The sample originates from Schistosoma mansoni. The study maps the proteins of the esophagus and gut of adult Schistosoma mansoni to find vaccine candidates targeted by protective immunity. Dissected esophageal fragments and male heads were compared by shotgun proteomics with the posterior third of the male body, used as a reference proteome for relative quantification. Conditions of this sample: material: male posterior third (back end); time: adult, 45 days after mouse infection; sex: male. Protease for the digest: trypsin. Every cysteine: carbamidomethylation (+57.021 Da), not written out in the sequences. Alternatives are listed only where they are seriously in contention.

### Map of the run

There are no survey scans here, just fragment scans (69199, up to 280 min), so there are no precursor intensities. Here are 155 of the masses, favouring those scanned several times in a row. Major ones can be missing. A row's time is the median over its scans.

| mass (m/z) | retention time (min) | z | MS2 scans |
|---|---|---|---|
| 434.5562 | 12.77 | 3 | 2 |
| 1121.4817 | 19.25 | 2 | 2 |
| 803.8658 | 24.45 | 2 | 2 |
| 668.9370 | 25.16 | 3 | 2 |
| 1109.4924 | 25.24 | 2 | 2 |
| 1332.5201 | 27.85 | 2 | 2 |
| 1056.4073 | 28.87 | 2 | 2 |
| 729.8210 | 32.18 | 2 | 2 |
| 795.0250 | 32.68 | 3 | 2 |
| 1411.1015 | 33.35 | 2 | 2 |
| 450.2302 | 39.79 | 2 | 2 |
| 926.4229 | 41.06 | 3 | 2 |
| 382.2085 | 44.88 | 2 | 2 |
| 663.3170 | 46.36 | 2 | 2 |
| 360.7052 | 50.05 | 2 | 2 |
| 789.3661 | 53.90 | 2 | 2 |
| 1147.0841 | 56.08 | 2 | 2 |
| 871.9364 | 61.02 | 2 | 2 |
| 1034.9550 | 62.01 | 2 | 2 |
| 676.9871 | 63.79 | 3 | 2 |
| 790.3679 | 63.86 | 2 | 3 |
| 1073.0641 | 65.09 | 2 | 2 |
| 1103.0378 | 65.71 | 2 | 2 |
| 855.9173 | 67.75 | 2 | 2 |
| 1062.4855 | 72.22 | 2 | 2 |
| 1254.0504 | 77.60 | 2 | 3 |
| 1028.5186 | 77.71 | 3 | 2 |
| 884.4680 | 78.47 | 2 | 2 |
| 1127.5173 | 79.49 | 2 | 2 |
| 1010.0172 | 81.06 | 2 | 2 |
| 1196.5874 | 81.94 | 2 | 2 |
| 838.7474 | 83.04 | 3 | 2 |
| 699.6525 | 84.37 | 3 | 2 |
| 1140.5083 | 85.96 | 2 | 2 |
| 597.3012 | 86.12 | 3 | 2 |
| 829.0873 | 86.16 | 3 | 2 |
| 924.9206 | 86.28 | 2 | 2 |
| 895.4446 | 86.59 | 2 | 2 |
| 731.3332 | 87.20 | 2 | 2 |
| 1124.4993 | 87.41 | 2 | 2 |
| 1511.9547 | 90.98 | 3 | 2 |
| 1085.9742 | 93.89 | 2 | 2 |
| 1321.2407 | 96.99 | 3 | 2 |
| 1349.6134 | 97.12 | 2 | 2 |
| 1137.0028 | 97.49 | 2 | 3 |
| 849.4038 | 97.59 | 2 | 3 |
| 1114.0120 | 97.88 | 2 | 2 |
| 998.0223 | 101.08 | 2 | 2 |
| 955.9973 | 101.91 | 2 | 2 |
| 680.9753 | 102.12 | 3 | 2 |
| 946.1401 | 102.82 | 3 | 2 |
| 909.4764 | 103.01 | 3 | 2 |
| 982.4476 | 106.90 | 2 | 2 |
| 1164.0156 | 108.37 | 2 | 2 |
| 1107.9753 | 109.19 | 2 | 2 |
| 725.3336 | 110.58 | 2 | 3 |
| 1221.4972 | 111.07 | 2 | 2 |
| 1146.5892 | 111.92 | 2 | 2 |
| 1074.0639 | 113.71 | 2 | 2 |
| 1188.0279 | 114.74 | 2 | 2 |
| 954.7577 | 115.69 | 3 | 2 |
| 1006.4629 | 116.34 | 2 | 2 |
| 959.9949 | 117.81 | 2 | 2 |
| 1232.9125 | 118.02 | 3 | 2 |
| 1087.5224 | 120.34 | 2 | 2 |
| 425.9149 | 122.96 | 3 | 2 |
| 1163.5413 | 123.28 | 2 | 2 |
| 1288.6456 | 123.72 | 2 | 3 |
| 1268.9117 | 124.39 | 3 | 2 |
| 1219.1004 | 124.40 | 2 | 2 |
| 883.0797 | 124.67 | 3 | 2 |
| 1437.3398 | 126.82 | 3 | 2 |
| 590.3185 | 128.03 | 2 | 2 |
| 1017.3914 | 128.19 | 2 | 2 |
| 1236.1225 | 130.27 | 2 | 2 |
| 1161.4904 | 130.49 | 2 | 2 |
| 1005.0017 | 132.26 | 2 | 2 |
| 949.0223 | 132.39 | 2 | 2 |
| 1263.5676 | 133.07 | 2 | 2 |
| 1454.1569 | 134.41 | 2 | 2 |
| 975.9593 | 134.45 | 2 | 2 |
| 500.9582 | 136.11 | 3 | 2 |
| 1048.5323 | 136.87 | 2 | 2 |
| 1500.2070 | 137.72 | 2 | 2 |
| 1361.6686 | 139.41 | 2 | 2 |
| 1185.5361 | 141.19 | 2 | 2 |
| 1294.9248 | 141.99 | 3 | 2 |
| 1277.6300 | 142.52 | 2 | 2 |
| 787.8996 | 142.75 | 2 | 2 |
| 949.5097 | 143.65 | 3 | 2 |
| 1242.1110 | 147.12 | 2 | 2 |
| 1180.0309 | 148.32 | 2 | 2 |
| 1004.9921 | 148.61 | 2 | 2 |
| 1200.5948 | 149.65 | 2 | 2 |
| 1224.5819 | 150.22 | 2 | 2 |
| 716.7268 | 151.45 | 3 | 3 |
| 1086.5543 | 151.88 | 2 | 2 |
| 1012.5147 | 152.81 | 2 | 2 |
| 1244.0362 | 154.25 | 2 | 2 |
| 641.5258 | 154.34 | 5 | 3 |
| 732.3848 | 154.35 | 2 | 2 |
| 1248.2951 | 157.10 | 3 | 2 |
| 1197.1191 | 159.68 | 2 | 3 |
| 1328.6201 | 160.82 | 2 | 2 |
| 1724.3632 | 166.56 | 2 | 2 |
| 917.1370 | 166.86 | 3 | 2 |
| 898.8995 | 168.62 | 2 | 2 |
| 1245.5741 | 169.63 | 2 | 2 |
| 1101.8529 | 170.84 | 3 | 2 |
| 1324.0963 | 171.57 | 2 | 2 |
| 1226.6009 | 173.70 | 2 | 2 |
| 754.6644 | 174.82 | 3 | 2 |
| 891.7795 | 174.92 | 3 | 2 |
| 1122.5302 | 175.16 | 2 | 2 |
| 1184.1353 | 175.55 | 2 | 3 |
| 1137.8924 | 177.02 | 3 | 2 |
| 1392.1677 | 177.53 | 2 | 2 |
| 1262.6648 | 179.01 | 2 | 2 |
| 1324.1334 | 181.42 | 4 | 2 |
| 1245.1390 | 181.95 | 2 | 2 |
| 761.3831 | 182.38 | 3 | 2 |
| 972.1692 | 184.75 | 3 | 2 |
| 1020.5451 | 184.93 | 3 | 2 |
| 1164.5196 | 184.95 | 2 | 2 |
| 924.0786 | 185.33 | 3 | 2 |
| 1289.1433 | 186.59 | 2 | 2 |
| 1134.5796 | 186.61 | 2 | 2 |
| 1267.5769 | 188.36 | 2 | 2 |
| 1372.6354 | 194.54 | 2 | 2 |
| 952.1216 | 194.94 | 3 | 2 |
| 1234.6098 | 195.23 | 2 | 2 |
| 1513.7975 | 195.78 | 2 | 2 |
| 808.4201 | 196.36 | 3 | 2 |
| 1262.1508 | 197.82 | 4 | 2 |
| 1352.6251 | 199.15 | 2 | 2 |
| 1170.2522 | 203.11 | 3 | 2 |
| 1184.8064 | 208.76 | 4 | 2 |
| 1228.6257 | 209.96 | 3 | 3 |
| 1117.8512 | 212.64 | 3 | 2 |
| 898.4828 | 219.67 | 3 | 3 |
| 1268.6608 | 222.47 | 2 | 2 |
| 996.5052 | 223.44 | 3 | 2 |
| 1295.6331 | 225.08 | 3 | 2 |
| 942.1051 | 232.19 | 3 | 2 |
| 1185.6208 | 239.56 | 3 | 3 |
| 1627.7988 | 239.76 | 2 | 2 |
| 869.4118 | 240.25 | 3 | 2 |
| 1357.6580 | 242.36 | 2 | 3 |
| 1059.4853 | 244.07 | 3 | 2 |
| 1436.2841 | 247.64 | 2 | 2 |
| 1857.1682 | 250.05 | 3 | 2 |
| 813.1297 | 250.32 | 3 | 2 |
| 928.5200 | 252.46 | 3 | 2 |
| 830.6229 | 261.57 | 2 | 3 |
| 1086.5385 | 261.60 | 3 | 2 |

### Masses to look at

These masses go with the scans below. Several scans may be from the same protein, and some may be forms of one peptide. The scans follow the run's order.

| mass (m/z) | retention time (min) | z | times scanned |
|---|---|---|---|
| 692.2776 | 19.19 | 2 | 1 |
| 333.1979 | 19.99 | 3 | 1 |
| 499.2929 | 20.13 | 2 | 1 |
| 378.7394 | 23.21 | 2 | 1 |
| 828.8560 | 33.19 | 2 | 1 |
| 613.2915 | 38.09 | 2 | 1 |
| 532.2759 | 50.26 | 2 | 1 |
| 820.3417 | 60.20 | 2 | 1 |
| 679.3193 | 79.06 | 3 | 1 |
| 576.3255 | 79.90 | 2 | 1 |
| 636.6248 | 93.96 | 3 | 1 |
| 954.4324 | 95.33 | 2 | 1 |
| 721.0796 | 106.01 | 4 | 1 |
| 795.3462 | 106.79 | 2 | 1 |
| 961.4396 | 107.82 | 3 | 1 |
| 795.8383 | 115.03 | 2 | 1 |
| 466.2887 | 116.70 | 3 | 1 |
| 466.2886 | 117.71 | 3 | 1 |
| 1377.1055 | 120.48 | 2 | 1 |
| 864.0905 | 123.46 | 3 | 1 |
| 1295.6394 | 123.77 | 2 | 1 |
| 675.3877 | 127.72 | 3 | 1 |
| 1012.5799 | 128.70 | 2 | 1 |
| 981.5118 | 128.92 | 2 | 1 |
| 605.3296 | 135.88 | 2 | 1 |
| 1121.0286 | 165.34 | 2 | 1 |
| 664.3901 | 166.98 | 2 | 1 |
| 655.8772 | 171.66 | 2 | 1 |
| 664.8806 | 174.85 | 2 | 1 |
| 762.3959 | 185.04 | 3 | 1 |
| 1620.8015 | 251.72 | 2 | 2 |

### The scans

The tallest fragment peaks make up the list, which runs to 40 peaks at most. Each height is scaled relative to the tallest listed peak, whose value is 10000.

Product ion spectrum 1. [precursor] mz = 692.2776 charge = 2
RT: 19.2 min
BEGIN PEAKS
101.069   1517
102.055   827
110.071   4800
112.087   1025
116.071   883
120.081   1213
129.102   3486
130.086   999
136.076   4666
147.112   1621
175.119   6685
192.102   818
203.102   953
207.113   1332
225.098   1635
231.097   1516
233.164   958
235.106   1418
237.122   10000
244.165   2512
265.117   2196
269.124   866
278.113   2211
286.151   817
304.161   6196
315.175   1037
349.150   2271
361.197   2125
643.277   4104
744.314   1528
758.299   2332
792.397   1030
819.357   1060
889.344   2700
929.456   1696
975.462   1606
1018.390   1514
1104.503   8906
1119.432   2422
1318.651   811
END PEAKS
Identified fragments: immonium E 102.06, immonium H 110.07, immonium R-NH3 112.09, immonium Y 136.08, y1 175.12, internal TE-CO 203.10, internal SH 225.10, internal TE 231.10, a2 237.12, b2 265.12, y2-H2O 286.15, y2 304.16, y5 643.28, y6 758.30, y7 889.34, y8 1018.39, y9 1119.43
Best hit: TYTEMDSHDER
Conf.: secure
Source protein: Coatomer subunit delta (A0A5K4F7M2)

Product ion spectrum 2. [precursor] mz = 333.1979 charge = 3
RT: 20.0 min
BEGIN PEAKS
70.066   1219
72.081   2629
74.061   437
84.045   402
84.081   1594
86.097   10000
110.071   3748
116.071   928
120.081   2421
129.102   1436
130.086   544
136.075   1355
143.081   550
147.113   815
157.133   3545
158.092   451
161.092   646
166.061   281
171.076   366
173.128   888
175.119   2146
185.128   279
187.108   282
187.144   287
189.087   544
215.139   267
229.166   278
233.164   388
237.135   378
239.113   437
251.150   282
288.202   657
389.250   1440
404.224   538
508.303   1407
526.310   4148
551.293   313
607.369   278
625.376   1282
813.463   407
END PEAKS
Identified fragments: immonium V 72.08, immonium T 74.06, immonium L/I 86.10, immonium H 110.07, a2 157.13, y1-NH3 158.09, internal ST-CO 161.09, internal ST-H2O 171.08, y1 175.12, b2 185.13, internal TI-CO 187.14, internal ST 189.09, internal TI 215.14, internal VH 237.14, internal HT 239.11, y2 288.20, y3 389.25, y4-H2O 508.30, y4 526.31, y5-H2O 607.37, y5 625.38, y7 813.46
Best hit: AISTVHTIR
Conf.: secure
Source protein: protein-synthesizing GTPase (A0A3Q0KJF0)

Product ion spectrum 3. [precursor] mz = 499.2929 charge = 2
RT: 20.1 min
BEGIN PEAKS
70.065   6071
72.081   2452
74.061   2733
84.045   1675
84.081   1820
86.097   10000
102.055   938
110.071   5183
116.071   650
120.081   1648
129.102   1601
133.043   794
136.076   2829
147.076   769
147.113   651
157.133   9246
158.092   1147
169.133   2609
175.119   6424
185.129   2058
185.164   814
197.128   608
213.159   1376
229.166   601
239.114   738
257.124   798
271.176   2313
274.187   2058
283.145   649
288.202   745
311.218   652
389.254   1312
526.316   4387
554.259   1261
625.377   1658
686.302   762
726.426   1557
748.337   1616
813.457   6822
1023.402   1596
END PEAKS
Same neutral mass as scan 2, at another charge and at about the same time. Shared peaks include scan 2's b2, y1, y2, y3, y5 and y7.
Identified fragments: immonium V 72.08, immonium T 74.06, immonium L/I 86.10, immonium H 110.07, a2 157.13, y1-NH3 158.09, y1 175.12, b2 185.13, internal HT 239.11, y2-NH3 271.18, y2 288.20, y3 389.25, y5 625.38, y6 726.43, y7 813.46
Best hit: AISTVHTIR
Conf.: secure
Source protein: protein-synthesizing GTPase (A0A3Q0KJF0)

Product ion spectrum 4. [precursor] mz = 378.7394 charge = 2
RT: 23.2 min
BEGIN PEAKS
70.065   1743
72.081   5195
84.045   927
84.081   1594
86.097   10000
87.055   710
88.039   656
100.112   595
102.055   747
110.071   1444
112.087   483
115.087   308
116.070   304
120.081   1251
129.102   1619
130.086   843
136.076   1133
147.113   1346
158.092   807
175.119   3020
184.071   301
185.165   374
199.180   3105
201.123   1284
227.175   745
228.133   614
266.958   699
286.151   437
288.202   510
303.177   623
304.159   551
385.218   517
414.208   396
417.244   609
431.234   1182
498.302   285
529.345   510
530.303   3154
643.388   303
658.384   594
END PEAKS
Identified fragments: immonium V 72.08, immonium Q-NH3 84.05, immonium L/I 86.10, immonium R-NH3 112.09, y1-NH3 158.09, y1 175.12, a2 199.18, b2 227.18, internal VQ 228.13, y3-NH3 286.15, y3 303.18, y4-NH3 414.21, y4 431.23, y5 530.30, y6 643.39
Best hit: LIVQAGR
Conf.: secure
Source protein: Coatomer subunit delta (A0A5K4F7M2)

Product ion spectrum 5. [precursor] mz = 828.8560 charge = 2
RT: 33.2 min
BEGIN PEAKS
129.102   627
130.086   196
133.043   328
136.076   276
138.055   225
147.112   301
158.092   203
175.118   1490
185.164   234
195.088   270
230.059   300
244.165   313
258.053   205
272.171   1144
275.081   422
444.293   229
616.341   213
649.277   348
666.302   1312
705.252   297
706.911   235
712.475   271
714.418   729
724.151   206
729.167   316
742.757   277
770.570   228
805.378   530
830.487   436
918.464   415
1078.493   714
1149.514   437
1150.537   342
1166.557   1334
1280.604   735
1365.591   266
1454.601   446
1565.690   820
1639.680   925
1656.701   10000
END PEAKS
Identified fragments: a1 133.04, immonium Y 136.08, y1-NH3 158.09, y1 175.12, b2-NH3 258.05, b2 275.08, y5-NH3 649.28, y5 666.30, y6-NH3 805.38, y7-NH3 918.46, y8-NH3 1078.49, y9-NH3 1149.51, y9 1166.56, y11-NH3 1365.59, precursor 1656.70
Best hit: CNSEACIRPACYR
Conf.: probable
Source protein: protein-synthesizing GTPase (A0A3Q0KJF0)

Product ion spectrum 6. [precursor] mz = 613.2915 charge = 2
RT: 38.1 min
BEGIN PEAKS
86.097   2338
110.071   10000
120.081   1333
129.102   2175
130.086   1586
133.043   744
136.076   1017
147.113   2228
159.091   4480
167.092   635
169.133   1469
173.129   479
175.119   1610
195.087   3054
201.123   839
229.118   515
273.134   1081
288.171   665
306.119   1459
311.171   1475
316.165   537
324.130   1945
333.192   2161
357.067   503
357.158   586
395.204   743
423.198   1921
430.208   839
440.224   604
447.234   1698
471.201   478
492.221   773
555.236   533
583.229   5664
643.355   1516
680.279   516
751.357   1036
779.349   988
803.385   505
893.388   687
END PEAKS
Identified fragments: immonium H 110.07, y1-H2O 129.10, y1-NH3 130.09, immonium C(cam) 133.04, y1 147.11, immonium W 159.09, a2 167.09, b2 195.09, internal EV-CO 201.12, internal EV 229.12, b3-H2O 306.12, internal PVN 311.17, y2-NH3 316.17, b3 324.13, y2 333.19, internal VCP 357.16, a4 395.20, b4 423.20, y3-NH3 430.21, y3 447.23, internal CPVN 471.20, a5 555.24, b5 583.23, y5 643.36, b6 680.28, a7 751.36, b7 779.35, y6 803.39, b8 893.39
Best hit: HGEVCPVNWK
Conf.: secure
Source protein: Thioredoxin peroxidase (TPx-1, O97161)

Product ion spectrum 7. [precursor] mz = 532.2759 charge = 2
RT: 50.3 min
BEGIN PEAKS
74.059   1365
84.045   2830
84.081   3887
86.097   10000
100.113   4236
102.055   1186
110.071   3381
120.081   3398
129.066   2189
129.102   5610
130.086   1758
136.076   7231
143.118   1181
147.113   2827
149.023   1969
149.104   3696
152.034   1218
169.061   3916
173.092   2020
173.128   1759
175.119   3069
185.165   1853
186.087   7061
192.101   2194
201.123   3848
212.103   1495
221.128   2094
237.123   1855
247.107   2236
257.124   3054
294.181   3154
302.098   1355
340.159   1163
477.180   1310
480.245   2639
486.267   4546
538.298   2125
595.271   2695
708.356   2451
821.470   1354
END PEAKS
Identified fragments: immonium E-H2O 84.05, immonium K-NH3 84.08, immonium L/I 86.10, immonium E 102.06, immonium F 120.08, y1-H2O 129.10, y1-NH3 130.09, y1 147.11, b2-NH3 169.06, b2 186.09, b3 257.12, y2 294.18, internal N[Deamidated]GE 302.10, y4 480.25, y5 595.27, y6 708.36
Best hit: GQAVIN[Deamidated]GEFK
Conf.: secure
Source protein: Thioredoxin peroxidase (TPx-1, O97161)

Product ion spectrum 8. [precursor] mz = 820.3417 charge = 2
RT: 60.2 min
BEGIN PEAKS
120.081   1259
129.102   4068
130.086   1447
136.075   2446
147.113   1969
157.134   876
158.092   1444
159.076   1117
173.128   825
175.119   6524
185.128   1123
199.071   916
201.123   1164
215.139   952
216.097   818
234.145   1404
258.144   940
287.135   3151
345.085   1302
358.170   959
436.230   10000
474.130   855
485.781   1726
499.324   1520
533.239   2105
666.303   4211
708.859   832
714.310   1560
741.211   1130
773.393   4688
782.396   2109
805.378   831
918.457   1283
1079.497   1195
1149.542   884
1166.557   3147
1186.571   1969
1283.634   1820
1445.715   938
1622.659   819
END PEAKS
Identified fragments: immonium Y 136.08, y1-NH3 158.09, y1 175.12, b3 345.09, b4 474.13, y5 666.30, y6-NH3 805.38, y7-NH3 918.46, y9 1166.56
Best hit: CN[Ammonia-loss]SEACIRPACYR
Conf.: uncertain
Source protein: protein-synthesizing GTPase (A0A3Q0KJF0), if the peptide is right

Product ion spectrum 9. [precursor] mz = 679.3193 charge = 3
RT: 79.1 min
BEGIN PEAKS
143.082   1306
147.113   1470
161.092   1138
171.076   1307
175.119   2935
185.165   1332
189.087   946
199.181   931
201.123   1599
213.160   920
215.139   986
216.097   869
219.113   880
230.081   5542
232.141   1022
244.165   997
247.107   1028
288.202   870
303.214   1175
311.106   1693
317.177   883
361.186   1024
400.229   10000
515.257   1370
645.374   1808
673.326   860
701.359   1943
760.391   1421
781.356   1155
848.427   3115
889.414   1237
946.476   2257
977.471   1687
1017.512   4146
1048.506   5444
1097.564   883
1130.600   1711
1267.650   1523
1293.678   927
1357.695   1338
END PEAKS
Identified fragments: y1 147.11, a2 161.09, b2-H2O 171.08, b2 189.09, internal SQ 216.10, y2 303.21, y3-H2O 400.23, y5 645.37, precursor-H2O(3+) 673.33, y6 760.39, y7 946.48, y8 1017.51, y9 1130.60, y10 1267.65
Best hit: STDSQYSHLAWDNLDRK
Conf.: secure
Source protein: Thioredoxin peroxidase (TPx-1, O97161)

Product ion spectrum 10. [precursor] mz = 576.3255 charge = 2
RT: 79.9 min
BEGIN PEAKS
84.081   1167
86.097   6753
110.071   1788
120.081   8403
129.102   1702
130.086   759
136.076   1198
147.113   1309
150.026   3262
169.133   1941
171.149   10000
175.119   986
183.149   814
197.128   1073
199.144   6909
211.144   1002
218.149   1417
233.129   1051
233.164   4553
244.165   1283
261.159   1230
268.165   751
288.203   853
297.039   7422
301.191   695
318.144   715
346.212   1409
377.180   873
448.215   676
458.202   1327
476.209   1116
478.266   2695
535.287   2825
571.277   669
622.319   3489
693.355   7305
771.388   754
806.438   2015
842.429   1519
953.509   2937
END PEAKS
Identified fragments: immonium K-NH3 84.08, immonium L/I 86.10, immonium F 120.08, y1-H2O 129.10, y1-NH3 130.09, immonium Y 136.08, y1 147.11, a2 171.15, b2 199.14, y2 218.15, internal FI-CO 233.16, internal FI 261.16, internal GPY 318.14, b3 346.21, y4 478.27, y5 535.29, y6 622.32, y7 693.36, y8 806.44, y9 953.51
Best hit: VVFIASGPYAK
Conf.: secure
Source protein: Large ribosomal subunit protein eL14 (Q15ER7)

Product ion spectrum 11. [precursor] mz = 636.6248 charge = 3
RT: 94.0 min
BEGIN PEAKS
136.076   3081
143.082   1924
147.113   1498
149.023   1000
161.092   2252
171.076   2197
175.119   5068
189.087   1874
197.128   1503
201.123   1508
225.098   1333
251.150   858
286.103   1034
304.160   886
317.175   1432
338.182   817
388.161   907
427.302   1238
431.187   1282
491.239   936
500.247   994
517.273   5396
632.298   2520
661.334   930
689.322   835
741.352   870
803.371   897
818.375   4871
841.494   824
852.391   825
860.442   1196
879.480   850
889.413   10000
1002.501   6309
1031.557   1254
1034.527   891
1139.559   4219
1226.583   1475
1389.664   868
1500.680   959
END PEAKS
Relative to scan 9, the neutral mass is about 128.08 Da lighter. The peaks in common include that scan's b2. Moved by the same mass: that scan's y6 to 632.30 (y5 here), y7 to 818.38 (y6 here), y8 to 889.41 (y7 here), y9 to 1002.50 (y8 here), y10 to 1139.56 (y9 here).
Identified fragments: immonium Y 136.08, a2 161.09, b2-H2O 171.08, y1 175.12, b2 189.09, internal SH 225.10, internal HL 251.15, b3-H2O 286.10, internal SHL 338.18, internal YSH 388.16, y4-NH3 500.25, y4 517.27, y5 632.30, y6 818.38, y7 889.41, y8 1002.50, y9 1139.56, y10 1226.58, y11 1389.66, y12-NH3 1500.68
Best hit: STDSQYSHLAWDNLDR
Conf.: secure
Source protein: Thioredoxin peroxidase (TPx-1, O97161)

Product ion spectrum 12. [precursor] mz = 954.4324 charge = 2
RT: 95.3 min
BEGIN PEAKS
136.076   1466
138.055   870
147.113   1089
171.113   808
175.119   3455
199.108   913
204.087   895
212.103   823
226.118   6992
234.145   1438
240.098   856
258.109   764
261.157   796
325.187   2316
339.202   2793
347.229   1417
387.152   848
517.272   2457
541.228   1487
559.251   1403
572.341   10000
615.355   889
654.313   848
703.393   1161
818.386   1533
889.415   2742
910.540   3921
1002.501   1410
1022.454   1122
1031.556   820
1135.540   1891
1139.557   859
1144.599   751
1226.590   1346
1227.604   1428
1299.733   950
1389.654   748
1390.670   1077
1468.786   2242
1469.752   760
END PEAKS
The same neutral mass as scan 11, in a different charge state. The peaks in common include that scan's y1, y4, y6, y7, y8, y9, y10 and y11.
Identified fragments: immonium Y 136.08, y1 175.12, y4 517.27, y6 818.39, y7 889.42, y8 1002.50, y9 1139.56, y10 1226.59, y11 1389.65
Best hit: STDSQYSHLAWDNLDR
Conf.: secure
Source protein: Thioredoxin peroxidase (TPx-1, O97161)

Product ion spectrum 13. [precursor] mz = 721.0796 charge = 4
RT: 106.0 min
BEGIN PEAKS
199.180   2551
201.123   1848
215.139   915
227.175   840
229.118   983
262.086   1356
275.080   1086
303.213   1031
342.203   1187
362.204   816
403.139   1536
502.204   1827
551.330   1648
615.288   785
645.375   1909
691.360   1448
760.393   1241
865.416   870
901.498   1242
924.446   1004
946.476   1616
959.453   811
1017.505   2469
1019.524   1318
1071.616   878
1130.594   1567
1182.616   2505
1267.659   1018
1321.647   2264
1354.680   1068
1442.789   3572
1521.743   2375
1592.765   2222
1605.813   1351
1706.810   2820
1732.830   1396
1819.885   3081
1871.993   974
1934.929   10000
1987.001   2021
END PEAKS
Compared with scan 9, the neutral mass is about 845.35 Da heavier. Shared peaks include that scan's y2, y5, y6, y7, y8, y9 and y10.
Identified fragments: b2 275.08, y2 303.21, b3 403.14, b4 502.20, b5 615.29, y5 645.38, y6 760.39, y15(2+) 924.45, y7 946.48, y8 1017.51, y9 1130.59, y10 1267.66, y11 1354.68, y14 1732.83
Best hit: NCQVIACSTDSQYSHLAWDNLDRK
Conf.: secure
Source protein: Thioredoxin peroxidase (TPx-1, O97161)
Another precursor seems to contribute: LIDINAAESGIYENEPTRR [z=3] - b2 227.18, b3 342.20, y11 1321.65, y14 1592.77, y15 1706.81, y16 1819.89

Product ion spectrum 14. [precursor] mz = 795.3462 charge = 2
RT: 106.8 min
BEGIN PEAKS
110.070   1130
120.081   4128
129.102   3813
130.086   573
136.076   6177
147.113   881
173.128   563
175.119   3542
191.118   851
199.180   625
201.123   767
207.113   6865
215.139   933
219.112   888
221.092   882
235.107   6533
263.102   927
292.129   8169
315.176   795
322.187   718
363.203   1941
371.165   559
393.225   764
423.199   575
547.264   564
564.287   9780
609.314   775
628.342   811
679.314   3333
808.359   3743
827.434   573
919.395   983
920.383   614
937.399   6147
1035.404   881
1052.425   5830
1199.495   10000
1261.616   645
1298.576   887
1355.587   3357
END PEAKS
Identified fragments: immonium F 120.08, immonium Y 136.08, y1 175.12, internal AF-CO 191.12, a2 207.11, internal AF 219.11, internal YG 221.09, b2 235.11, internal FD 263.10, b3 292.13, y2 322.19, y3 393.23, y5-NH3 547.26, y5 564.29, y6 679.31, y7 808.36, y8-H2O 919.40, y8 937.40, y9-NH3 1035.40, y9 1052.43, y10 1199.50, y11 1298.58, y12 1355.59
Best hit: AYGVFDEEDGNAFR
Conf.: secure
Source protein: Thioredoxin peroxidase (TPx-1, O97161)

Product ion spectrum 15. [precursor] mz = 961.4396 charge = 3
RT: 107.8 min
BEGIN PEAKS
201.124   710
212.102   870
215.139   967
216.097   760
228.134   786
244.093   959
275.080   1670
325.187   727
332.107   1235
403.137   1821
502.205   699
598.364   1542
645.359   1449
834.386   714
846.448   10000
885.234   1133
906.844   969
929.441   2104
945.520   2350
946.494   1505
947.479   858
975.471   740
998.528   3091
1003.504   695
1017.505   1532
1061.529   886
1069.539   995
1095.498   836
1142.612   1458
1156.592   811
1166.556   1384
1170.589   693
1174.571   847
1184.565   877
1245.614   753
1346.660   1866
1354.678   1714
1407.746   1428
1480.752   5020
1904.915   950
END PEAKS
Identified fragments: b2 275.08, b3 403.14, b4 502.21, y5 645.36, y7-NH3 929.44, y8 1017.51, y11 1354.68
Best hit: NCQVIACSTDSQYSHLAWDNLDRK as its M+1 isotope
Conf.: probable
Source protein: Thioredoxin peroxidase (TPx-1, O97161)

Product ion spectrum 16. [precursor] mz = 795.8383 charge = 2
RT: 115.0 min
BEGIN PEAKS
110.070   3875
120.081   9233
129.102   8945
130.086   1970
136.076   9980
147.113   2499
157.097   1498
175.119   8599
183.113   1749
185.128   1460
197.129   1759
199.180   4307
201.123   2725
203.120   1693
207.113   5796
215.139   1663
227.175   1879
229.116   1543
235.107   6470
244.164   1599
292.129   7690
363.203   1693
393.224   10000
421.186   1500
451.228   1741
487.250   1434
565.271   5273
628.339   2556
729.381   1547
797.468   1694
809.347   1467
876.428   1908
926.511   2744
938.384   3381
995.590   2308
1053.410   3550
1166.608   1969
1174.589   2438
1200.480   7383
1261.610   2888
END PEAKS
Compared with scan 14, this peptide measures about 0.98 Da heavier. Recurring here: scan 14's b2, b3, y1 and y3. Shifted by that mass: that scan's y5 to 565.27, y7 to 809.35, y8 to 938.38, y9 to 1053.41, y10 to 1200.48.
Identified fragments: immonium F 120.08, internal GV-CO 129.10, immonium Y 136.08, internal GV 157.10, y1 175.12, a2 207.11, b2 235.11, b3 292.13, y3 393.22, y5 565.27, y7 809.35, y8 938.38, y9 1053.41, y10 1200.48
Best hit: AYGVFDEEDGN[Deamidated]AFR
Conf.: secure
Source protein: Thioredoxin peroxidase (TPx-1, O97161)

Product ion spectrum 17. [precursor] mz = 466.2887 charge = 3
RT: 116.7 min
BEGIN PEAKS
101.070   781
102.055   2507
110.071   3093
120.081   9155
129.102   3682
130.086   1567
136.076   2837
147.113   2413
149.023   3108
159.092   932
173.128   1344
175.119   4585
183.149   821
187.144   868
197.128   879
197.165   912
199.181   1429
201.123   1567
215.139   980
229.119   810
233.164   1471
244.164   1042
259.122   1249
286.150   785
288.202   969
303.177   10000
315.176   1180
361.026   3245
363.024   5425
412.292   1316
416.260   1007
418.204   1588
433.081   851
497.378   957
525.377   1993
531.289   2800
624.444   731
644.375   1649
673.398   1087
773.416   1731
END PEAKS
Identified fragments: immonium Q 101.07, immonium E 102.06, y1 175.12, y2-NH3 286.15, y2 303.18, b4 412.29, y3 418.20, a5 497.38, b5 525.38, y4 531.29, b6 624.44, y5 644.38, y6 773.42
Best hit: KVAIIVEIIDQR
Conf.: secure
Source protein: Large ribosomal subunit protein eL14 (Q15ER7)

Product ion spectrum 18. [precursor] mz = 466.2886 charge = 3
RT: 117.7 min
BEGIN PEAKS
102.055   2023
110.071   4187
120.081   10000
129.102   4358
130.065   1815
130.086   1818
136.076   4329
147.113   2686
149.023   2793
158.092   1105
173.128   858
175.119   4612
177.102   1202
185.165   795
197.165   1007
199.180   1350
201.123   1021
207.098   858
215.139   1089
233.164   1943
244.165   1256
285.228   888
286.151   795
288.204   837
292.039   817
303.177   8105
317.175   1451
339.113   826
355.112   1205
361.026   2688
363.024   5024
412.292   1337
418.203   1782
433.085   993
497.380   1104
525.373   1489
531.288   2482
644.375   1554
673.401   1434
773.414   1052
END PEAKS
The same precursor as scan 17. Shared peaks include that scan's b4, b5, y1, y2, y3, y4, y5 and y6.
Identified fragments: immonium E 102.06, y1-NH3 158.09, y1 175.12, y2-NH3 286.15, y2 303.18, b4 412.29, y3 418.20, a5 497.38, b5 525.37, y4 531.29, y5 644.38, y6 773.41
Best hit: KVAIIVEIIDQR
Conf.: secure
Source protein: Large ribosomal subunit protein eL14 (Q15ER7)

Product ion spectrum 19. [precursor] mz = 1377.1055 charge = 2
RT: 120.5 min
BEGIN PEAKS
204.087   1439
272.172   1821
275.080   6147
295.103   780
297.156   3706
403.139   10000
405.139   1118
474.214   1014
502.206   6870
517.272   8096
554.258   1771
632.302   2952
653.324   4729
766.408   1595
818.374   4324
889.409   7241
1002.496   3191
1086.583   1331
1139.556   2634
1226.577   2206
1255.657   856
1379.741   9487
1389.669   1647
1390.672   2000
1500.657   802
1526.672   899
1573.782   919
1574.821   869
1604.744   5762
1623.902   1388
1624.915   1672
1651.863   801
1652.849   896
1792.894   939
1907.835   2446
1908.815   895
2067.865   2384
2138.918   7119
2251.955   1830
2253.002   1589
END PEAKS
Compared with scan 13, this peptide measures about 128.09 Da lighter. Shared peaks include scan 13's b2, b3 and b4. Moved by the same mass: that scan's y5 to 517.27 (y4 here), y6 to 632.30 (y5 here), y7 to 818.37 (y6 here), y8 to 889.41 (y7 here), y9 to 1002.50 (y8 here).
Identified fragments: b2 275.08, b3 403.14, a4 474.21, b4 502.21, y4 517.27, y5 632.30, y6 818.37, y7 889.41, y8 1002.50, y9 1139.56, y10 1226.58, y11 1389.67, y11 M+1 1390.67, y13 1604.74, y16 1907.84, y17 2067.87, y18 2138.92
Best hit: NCQVIACSTDSQYSHLAWDNLDR
Conf.: secure
Source protein: Thioredoxin peroxidase (TPx-1, O97161)

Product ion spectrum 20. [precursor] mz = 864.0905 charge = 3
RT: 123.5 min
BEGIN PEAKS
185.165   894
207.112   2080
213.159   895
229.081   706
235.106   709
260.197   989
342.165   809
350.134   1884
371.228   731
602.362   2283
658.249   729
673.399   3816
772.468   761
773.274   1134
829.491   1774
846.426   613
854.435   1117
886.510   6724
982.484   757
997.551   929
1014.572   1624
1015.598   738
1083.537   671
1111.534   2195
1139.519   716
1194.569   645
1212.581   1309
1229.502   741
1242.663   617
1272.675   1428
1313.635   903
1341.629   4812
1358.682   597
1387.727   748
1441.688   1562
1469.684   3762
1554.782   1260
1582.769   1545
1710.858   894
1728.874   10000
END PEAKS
Identified fragments: a2 207.11, b2 235.11, b3 350.13, internal GSIL 371.23, y6 602.36, internal PGCEVD 658.25, y7 673.40, y8 772.47, y9 829.49, y10 886.51, y11-NH3 997.55, y11 1014.57, y13 1242.66
Best hit: SFDVNKPGCEVDDLQGGVAGGSILR
Conf.: probable
Source protein: protein-synthesizing GTPase (A0A3Q0KJF0)

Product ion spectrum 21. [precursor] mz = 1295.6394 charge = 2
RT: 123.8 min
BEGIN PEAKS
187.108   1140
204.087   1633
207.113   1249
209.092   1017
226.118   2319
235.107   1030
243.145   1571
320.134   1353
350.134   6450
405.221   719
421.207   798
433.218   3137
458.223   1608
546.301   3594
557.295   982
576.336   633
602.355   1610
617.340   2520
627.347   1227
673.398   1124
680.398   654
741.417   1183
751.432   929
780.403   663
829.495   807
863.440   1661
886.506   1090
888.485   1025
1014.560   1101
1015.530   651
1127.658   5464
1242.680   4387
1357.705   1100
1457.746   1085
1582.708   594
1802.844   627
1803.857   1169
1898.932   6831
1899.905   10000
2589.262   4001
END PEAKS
The same neutral mass as scan 20, in a different charge state and at about the same time. The peaks in common include scan 20's b2, b3, y6, y7, y9, y10, y11 and y13.
Identified fragments: a2 207.11, b2 235.11, internal NK 243.15, b3 350.13, y6 602.36, y7 673.40, y9 829.50, y10 886.51, y11 1014.56, y12 1127.66, y13 1242.68, y14 1357.71, y18 1802.84, y18 M+1 1803.86, y19 1899.91
Best hit: SFDVNKPGCEVDDLQGGVAGGSILR
Conf.: probable
Source protein: protein-synthesizing GTPase (A0A3Q0KJF0)

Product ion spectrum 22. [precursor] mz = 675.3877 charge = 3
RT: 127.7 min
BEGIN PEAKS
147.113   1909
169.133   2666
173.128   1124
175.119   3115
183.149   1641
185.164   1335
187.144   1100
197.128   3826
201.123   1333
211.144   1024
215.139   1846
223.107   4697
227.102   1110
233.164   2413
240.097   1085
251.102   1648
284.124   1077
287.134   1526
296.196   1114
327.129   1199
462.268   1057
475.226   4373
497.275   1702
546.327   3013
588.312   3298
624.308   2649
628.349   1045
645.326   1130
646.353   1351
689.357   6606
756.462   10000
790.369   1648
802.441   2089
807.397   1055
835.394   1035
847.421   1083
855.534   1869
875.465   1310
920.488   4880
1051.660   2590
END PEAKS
Identified fragments: y1 147.11, a2 233.16, internal QGT 287.13, internal PVV 296.20, internal PISAQ 497.28, y5 546.33, b6-H2O 628.35, b6 646.35, y7 756.46, y8 855.53, y10 1051.66
Best hit: FIQGTVAQGAPVVPISAQLK
Conf.: probable
Source protein: protein-synthesizing GTPase (A0A3Q0KJF0)

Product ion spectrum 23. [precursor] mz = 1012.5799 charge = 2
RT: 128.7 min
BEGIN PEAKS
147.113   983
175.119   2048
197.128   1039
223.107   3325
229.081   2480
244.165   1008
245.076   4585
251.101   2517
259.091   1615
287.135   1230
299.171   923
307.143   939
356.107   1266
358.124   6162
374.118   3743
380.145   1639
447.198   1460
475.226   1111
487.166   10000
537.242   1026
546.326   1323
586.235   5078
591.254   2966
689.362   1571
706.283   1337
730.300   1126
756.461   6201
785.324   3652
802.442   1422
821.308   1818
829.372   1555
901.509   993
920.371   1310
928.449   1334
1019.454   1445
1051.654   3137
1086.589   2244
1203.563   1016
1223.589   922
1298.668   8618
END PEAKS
Same neutral mass as scan 22, at another charge. Shared peaks include scan 22's y1, y5, y7 and y10.
Identified fragments: y1 147.11, y5 546.33, y7 756.46, y10 1051.65
Best hit: FIQGTVAQGAPVVPISAQLK
Conf.: uncertain
Source protein: protein-synthesizing GTPase (A0A3Q0KJF0), if the peptide is right

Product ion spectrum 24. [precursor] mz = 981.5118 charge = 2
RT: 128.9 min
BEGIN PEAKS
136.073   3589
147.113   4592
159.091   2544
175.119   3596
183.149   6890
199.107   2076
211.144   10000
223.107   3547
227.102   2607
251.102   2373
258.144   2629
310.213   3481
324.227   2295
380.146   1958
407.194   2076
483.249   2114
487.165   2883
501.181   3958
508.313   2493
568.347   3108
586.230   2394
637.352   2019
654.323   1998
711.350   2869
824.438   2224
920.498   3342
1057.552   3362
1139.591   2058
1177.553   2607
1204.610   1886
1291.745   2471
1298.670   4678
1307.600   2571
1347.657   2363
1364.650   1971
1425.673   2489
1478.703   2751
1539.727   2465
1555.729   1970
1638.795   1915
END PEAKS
Identified fragments: y1 147.11, a2 183.15, b2 211.14, internal GSL 258.14, internal PIV 310.21, b3 324.23, y4 508.31, y5 637.35, y13 1425.67, y14 1539.73, y15 1638.80
Best hit: IPIVNNENSSGSLEFTLK
Conf.: probable
Source protein: Coatomer subunit delta (A0A5K4F7M2)

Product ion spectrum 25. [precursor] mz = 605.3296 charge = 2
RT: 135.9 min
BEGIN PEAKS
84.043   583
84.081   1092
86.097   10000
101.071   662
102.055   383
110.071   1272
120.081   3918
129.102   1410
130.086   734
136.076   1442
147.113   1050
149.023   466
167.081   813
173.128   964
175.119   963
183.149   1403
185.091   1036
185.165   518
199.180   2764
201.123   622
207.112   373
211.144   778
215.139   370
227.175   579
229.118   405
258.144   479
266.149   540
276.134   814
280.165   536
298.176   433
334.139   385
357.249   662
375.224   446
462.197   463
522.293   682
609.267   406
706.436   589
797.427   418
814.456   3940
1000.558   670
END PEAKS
Identified fragments: immonium K-NH3 84.08, immonium L/I 86.10, immonium Q 101.07, immonium E 102.06, immonium F 120.08, y1-H2O 129.10, y1-NH3 130.09, y1 147.11, a2 199.18, internal LD-CO 201.12, b2 227.18, internal LD 229.12, y2-H2O 258.14, internal FQ 276.13, internal DAF 334.14, y3 375.22, internal DAFQ 462.20, y4 522.29, y6 797.43
Best hit: LLDAFQFVEK
Conf.: secure
Source protein: Thioredoxin peroxidase (TPx-1, O97161)

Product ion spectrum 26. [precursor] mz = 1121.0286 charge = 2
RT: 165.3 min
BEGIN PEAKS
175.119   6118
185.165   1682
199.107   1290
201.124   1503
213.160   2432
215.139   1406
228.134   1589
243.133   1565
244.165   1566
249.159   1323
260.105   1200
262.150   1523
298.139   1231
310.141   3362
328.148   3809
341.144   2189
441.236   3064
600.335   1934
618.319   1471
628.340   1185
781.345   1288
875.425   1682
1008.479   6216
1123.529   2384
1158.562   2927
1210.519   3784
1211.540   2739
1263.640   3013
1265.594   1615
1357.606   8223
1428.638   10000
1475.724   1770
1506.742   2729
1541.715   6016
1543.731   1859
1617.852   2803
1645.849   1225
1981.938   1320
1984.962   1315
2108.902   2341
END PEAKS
Identified fragments: y1 175.12, internal PT 199.11, internal EI-CO 215.14, internal QV 228.13, internal EI 243.13, b2 260.11, y2 262.15, internal PTE-H2O 310.14, internal PTE 328.15, internal PTEI 441.24, y6 781.35, y8 1008.48, y10 1210.52, y11 1357.61, y12 1428.64, y13 1541.72, y17 1981.94
Best hit: VCPTEIIAFSDQVEEFNSR
Conf.: secure
Source protein: Thioredoxin peroxidase (TPx-1, O97161)

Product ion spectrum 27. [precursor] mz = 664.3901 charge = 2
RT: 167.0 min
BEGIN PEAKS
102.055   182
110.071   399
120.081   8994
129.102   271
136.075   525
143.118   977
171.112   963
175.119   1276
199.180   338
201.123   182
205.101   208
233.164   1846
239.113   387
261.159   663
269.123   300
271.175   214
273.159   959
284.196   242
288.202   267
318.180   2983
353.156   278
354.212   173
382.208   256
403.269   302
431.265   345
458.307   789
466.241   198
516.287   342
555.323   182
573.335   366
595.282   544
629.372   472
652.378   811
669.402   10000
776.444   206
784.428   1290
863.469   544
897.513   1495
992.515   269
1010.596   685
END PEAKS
Identified fragments: immonium F 120.08, a2 143.12, b2 171.11, y1 175.12, internal LF-CO 233.16, internal LF 261.16, internal PNG 269.12, y2-NH3 271.18, internal GIL 284.20, y2 288.20, b3 318.18, internal PNGI 382.21, a4 403.27, b4 431.27, y4 458.31, y5-NH3 555.32, y6-NH3 652.38, y6 669.40, y7 784.43, y8 897.51, y9 1010.60
Best hit: GLFIIDPNGILR
Conf.: secure
Source protein: Thioredoxin peroxidase (TPx-1, O97161)
Another precursor seems to contribute: THNLEPYFESFINNLR [z=3] - b2 239.11, b3 353.16, b4 466.24, y4 516.29, b5 595.28, y5 629.37, y6 776.44, y7 863.47, y8 992.52

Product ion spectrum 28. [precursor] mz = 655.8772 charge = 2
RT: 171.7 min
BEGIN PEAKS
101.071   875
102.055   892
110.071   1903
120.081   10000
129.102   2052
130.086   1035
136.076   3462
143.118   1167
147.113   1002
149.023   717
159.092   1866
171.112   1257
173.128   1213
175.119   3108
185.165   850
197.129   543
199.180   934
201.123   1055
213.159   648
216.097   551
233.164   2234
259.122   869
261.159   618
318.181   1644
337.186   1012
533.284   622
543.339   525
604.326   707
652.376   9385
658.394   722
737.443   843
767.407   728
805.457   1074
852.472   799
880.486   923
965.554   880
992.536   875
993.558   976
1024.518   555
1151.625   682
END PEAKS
Against scan 27, this peptide measures about 17.03 Da lighter. Recurring here: that scan's b2, b3 and y1. Shifted by that mass: that scan's y6 to 652.38, y7 to 767.41, y8 to 880.49.
Identified fragments: immonium F 120.08, a2 143.12, b2 171.11, y1 175.12, internal LF-CO 233.16, internal LF 261.16, b3 318.18, y6 652.38, y7 767.41, y8 880.49
Best hit: GLFIIDPN[Ammonia-loss]GILR
Conf.: favoured
Source protein: Thioredoxin peroxidase (TPx-1, O97161), if the peptide is right

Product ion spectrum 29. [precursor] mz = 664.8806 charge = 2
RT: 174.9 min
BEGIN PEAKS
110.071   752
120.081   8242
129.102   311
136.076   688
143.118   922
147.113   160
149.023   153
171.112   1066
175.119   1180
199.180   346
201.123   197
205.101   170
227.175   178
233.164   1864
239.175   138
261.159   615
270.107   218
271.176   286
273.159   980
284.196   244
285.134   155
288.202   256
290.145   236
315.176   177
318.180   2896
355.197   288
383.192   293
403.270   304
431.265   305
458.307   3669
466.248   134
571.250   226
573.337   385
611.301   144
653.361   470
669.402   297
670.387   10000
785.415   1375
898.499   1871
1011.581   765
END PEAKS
Against scan 27, the neutral mass is about 0.98 Da heavier. The peaks in common include that scan's b2, b3, b4, y1, y2 and y4. Shifted by that mass: that scan's y6 to 670.39, y7 to 785.42, y8 to 898.50, y9 to 1011.58.
Identified fragments: immonium F 120.08, a2 143.12, b2 171.11, y1 175.12, internal II-CO 199.18, internal II 227.18, internal LF-CO 233.16, internal LF 261.16, internal PN[Deamidated]G 270.11, y2-NH3 271.18, internal GIL 284.20, y2 288.20, b3 318.18, internal PN[Deamidated]GI 383.19, a4 403.27, b4 431.27, y4 458.31, y5 573.34, y6-NH3 653.36, y6 670.39, y7 785.42, y8 898.50, y9 1011.58
Best hit: GLFIIDPN[Deamidated]GILR
Conf.: secure
Source protein: Thioredoxin peroxidase (TPx-1, O97161)

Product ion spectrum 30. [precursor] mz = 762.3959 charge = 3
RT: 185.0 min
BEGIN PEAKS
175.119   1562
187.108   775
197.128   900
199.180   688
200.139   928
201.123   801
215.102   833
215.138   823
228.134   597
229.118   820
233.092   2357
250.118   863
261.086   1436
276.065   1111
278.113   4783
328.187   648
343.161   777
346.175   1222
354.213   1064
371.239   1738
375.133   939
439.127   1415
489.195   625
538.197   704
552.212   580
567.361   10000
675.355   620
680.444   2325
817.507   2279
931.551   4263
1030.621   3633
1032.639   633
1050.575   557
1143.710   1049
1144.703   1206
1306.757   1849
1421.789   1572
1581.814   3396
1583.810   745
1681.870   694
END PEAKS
Identified fragments: y1 175.12, internal DV-CO 187.11, internal PV 197.13, internal NI-CO 200.14, internal ID-CO 201.12, internal DV 215.10, internal NI 228.13, internal ID 229.12, a2 250.12, b2-NH3 261.09, internal CD 276.07, b2 278.11, internal IDV 328.19, internal NID 343.16, y3-NH3 354.21, y3 371.24, internal VCD 375.13, internal CDY 439.13, b4-NH3 489.20, internal VCDY 538.20, internal CDYI 552.21, y5 567.36, y6 680.44, y7 817.51, y8 931.55, y9 1030.62, y10 1143.71, y11 1306.76, y12 1421.79, y13 1581.81
Best hit: YNIDVVCDYIVNHIPVPVR
Conf.: secure
Source protein: protein-synthesizing GTPase (A0A3Q0KJF0)

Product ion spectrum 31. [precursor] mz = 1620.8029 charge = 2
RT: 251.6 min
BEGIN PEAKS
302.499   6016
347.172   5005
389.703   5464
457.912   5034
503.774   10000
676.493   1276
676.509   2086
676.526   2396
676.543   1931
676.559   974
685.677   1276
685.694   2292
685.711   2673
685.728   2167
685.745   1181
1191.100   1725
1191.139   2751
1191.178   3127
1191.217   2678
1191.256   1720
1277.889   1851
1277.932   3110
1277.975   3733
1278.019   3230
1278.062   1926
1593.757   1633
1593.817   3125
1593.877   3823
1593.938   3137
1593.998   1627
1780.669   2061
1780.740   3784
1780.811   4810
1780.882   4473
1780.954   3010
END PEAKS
Identified fragments: -
Best hit: none found

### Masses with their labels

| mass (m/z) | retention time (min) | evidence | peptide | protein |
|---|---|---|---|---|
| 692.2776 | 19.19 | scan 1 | TYTEMDSHDER | Coatomer subunit delta (A0A5K4F7M2) |
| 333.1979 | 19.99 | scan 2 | AISTVHTIR | protein-synthesizing GTPase (A0A3Q0KJF0) |
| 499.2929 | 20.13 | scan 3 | AISTVHTIR | protein-synthesizing GTPase (A0A3Q0KJF0) |
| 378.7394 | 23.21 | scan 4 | LIVQAGR | Coatomer subunit delta (A0A5K4F7M2) |
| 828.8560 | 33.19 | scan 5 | CNSEACIRPACYR | protein-synthesizing GTPase (A0A3Q0KJF0) |
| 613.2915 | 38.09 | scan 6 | HGEVCPVNWK | TPx-1 |
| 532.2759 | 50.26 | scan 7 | GQAVIN[Deamidated]GEFK | TPx-1 |
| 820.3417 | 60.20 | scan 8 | CN[Ammonia-loss]SEACIRPACYR (only a guess) | protein-synthesizing GTPase (A0A3Q0KJF0), if the peptide is right |
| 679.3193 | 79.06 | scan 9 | STDSQYSHLAWDNLDRK | TPx-1 |
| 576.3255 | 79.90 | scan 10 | VVFIASGPYAK | Large ribosomal subunit protein eL14 (Q15ER7) |
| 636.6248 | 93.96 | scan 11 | STDSQYSHLAWDNLDR | TPx-1 |
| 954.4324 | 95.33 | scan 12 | STDSQYSHLAWDNLDR | TPx-1 |
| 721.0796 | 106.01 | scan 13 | NCQVIACSTDSQYSHLAWDNLDRK | TPx-1 |
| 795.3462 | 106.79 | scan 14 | AYGVFDEEDGNAFR | TPx-1 |
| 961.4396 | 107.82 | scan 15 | NCQVIACSTDSQYSHLAWDNLDRK as its M+1 isotope | TPx-1 |
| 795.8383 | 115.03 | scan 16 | AYGVFDEEDGN[Deamidated]AFR | TPx-1 |
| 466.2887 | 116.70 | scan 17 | KVAIIVEIIDQR | Large ribosomal subunit protein eL14 (Q15ER7) |
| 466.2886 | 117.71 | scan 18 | KVAIIVEIIDQR | Large ribosomal subunit protein eL14 (Q15ER7) |
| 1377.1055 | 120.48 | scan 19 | NCQVIACSTDSQYSHLAWDNLDR | TPx-1 |
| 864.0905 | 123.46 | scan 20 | SFDVNKPGCEVDDLQGGVAGGSILR | protein-synthesizing GTPase (A0A3Q0KJF0) |
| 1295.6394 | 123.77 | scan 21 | SFDVNKPGCEVDDLQGGVAGGSILR | protein-synthesizing GTPase (A0A3Q0KJF0) |
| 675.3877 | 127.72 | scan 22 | FIQGTVAQGAPVVPISAQLK | protein-synthesizing GTPase (A0A3Q0KJF0) |
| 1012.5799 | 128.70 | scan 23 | FIQGTVAQGAPVVPISAQLK (uncertain) | protein-synthesizing GTPase (A0A3Q0KJF0), if the peptide is right |
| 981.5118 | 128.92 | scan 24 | IPIVNNENSSGSLEFTLK | Coatomer subunit delta (A0A5K4F7M2) |
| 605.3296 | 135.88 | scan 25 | LLDAFQFVEK | TPx-1 |
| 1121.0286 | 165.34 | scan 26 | VCPTEIIAFSDQVEEFNSR | TPx-1 |
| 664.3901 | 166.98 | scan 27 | GLFIIDPNGILR | TPx-1 |
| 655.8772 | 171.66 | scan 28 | GLFIIDPN[Ammonia-loss]GILR (uncertain) | TPx-1, if the peptide is right |
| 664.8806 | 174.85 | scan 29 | GLFIIDPN[Deamidated]GILR | TPx-1 |
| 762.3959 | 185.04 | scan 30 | YNIDVVCDYIVNHIPVPVR | protein-synthesizing GTPase (A0A3Q0KJF0) |
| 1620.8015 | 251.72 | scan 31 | no label | - |

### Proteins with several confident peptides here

- Scans 1, 4 and 24: 3 peptides of Coatomer subunit delta (A0A5K4F7M2). These scans cover residues 132-142, 310-316 and 478-495 of its 551 residues.
- Scans 2, 3, 5, 20, 21, 22 and 30: 5 peptides of protein-synthesizing GTPase (A0A3Q0KJF0). These scans cover residues 52-60, 83-95, 202-240 and 253-277 of its 462 residues. Scans 8 and 23 may belong here too.
- Scans 6, 7, 9, 11, 12, 13, 14, 15, 16, 19, 25, 26, 27 and 29: 10 peptides of Thioredoxin peroxidase (TPx-1, O97161). These scans cover residues 14-23, 47-89, 111-136 and 155-174 of its 185 residues. Scan 28 may belong here too.
- Scans 10, 17 and 18: 2 peptides of Large ribosomal subunit protein eL14 (Q15ER7). These scans cover residues 13-35 of its 146 residues.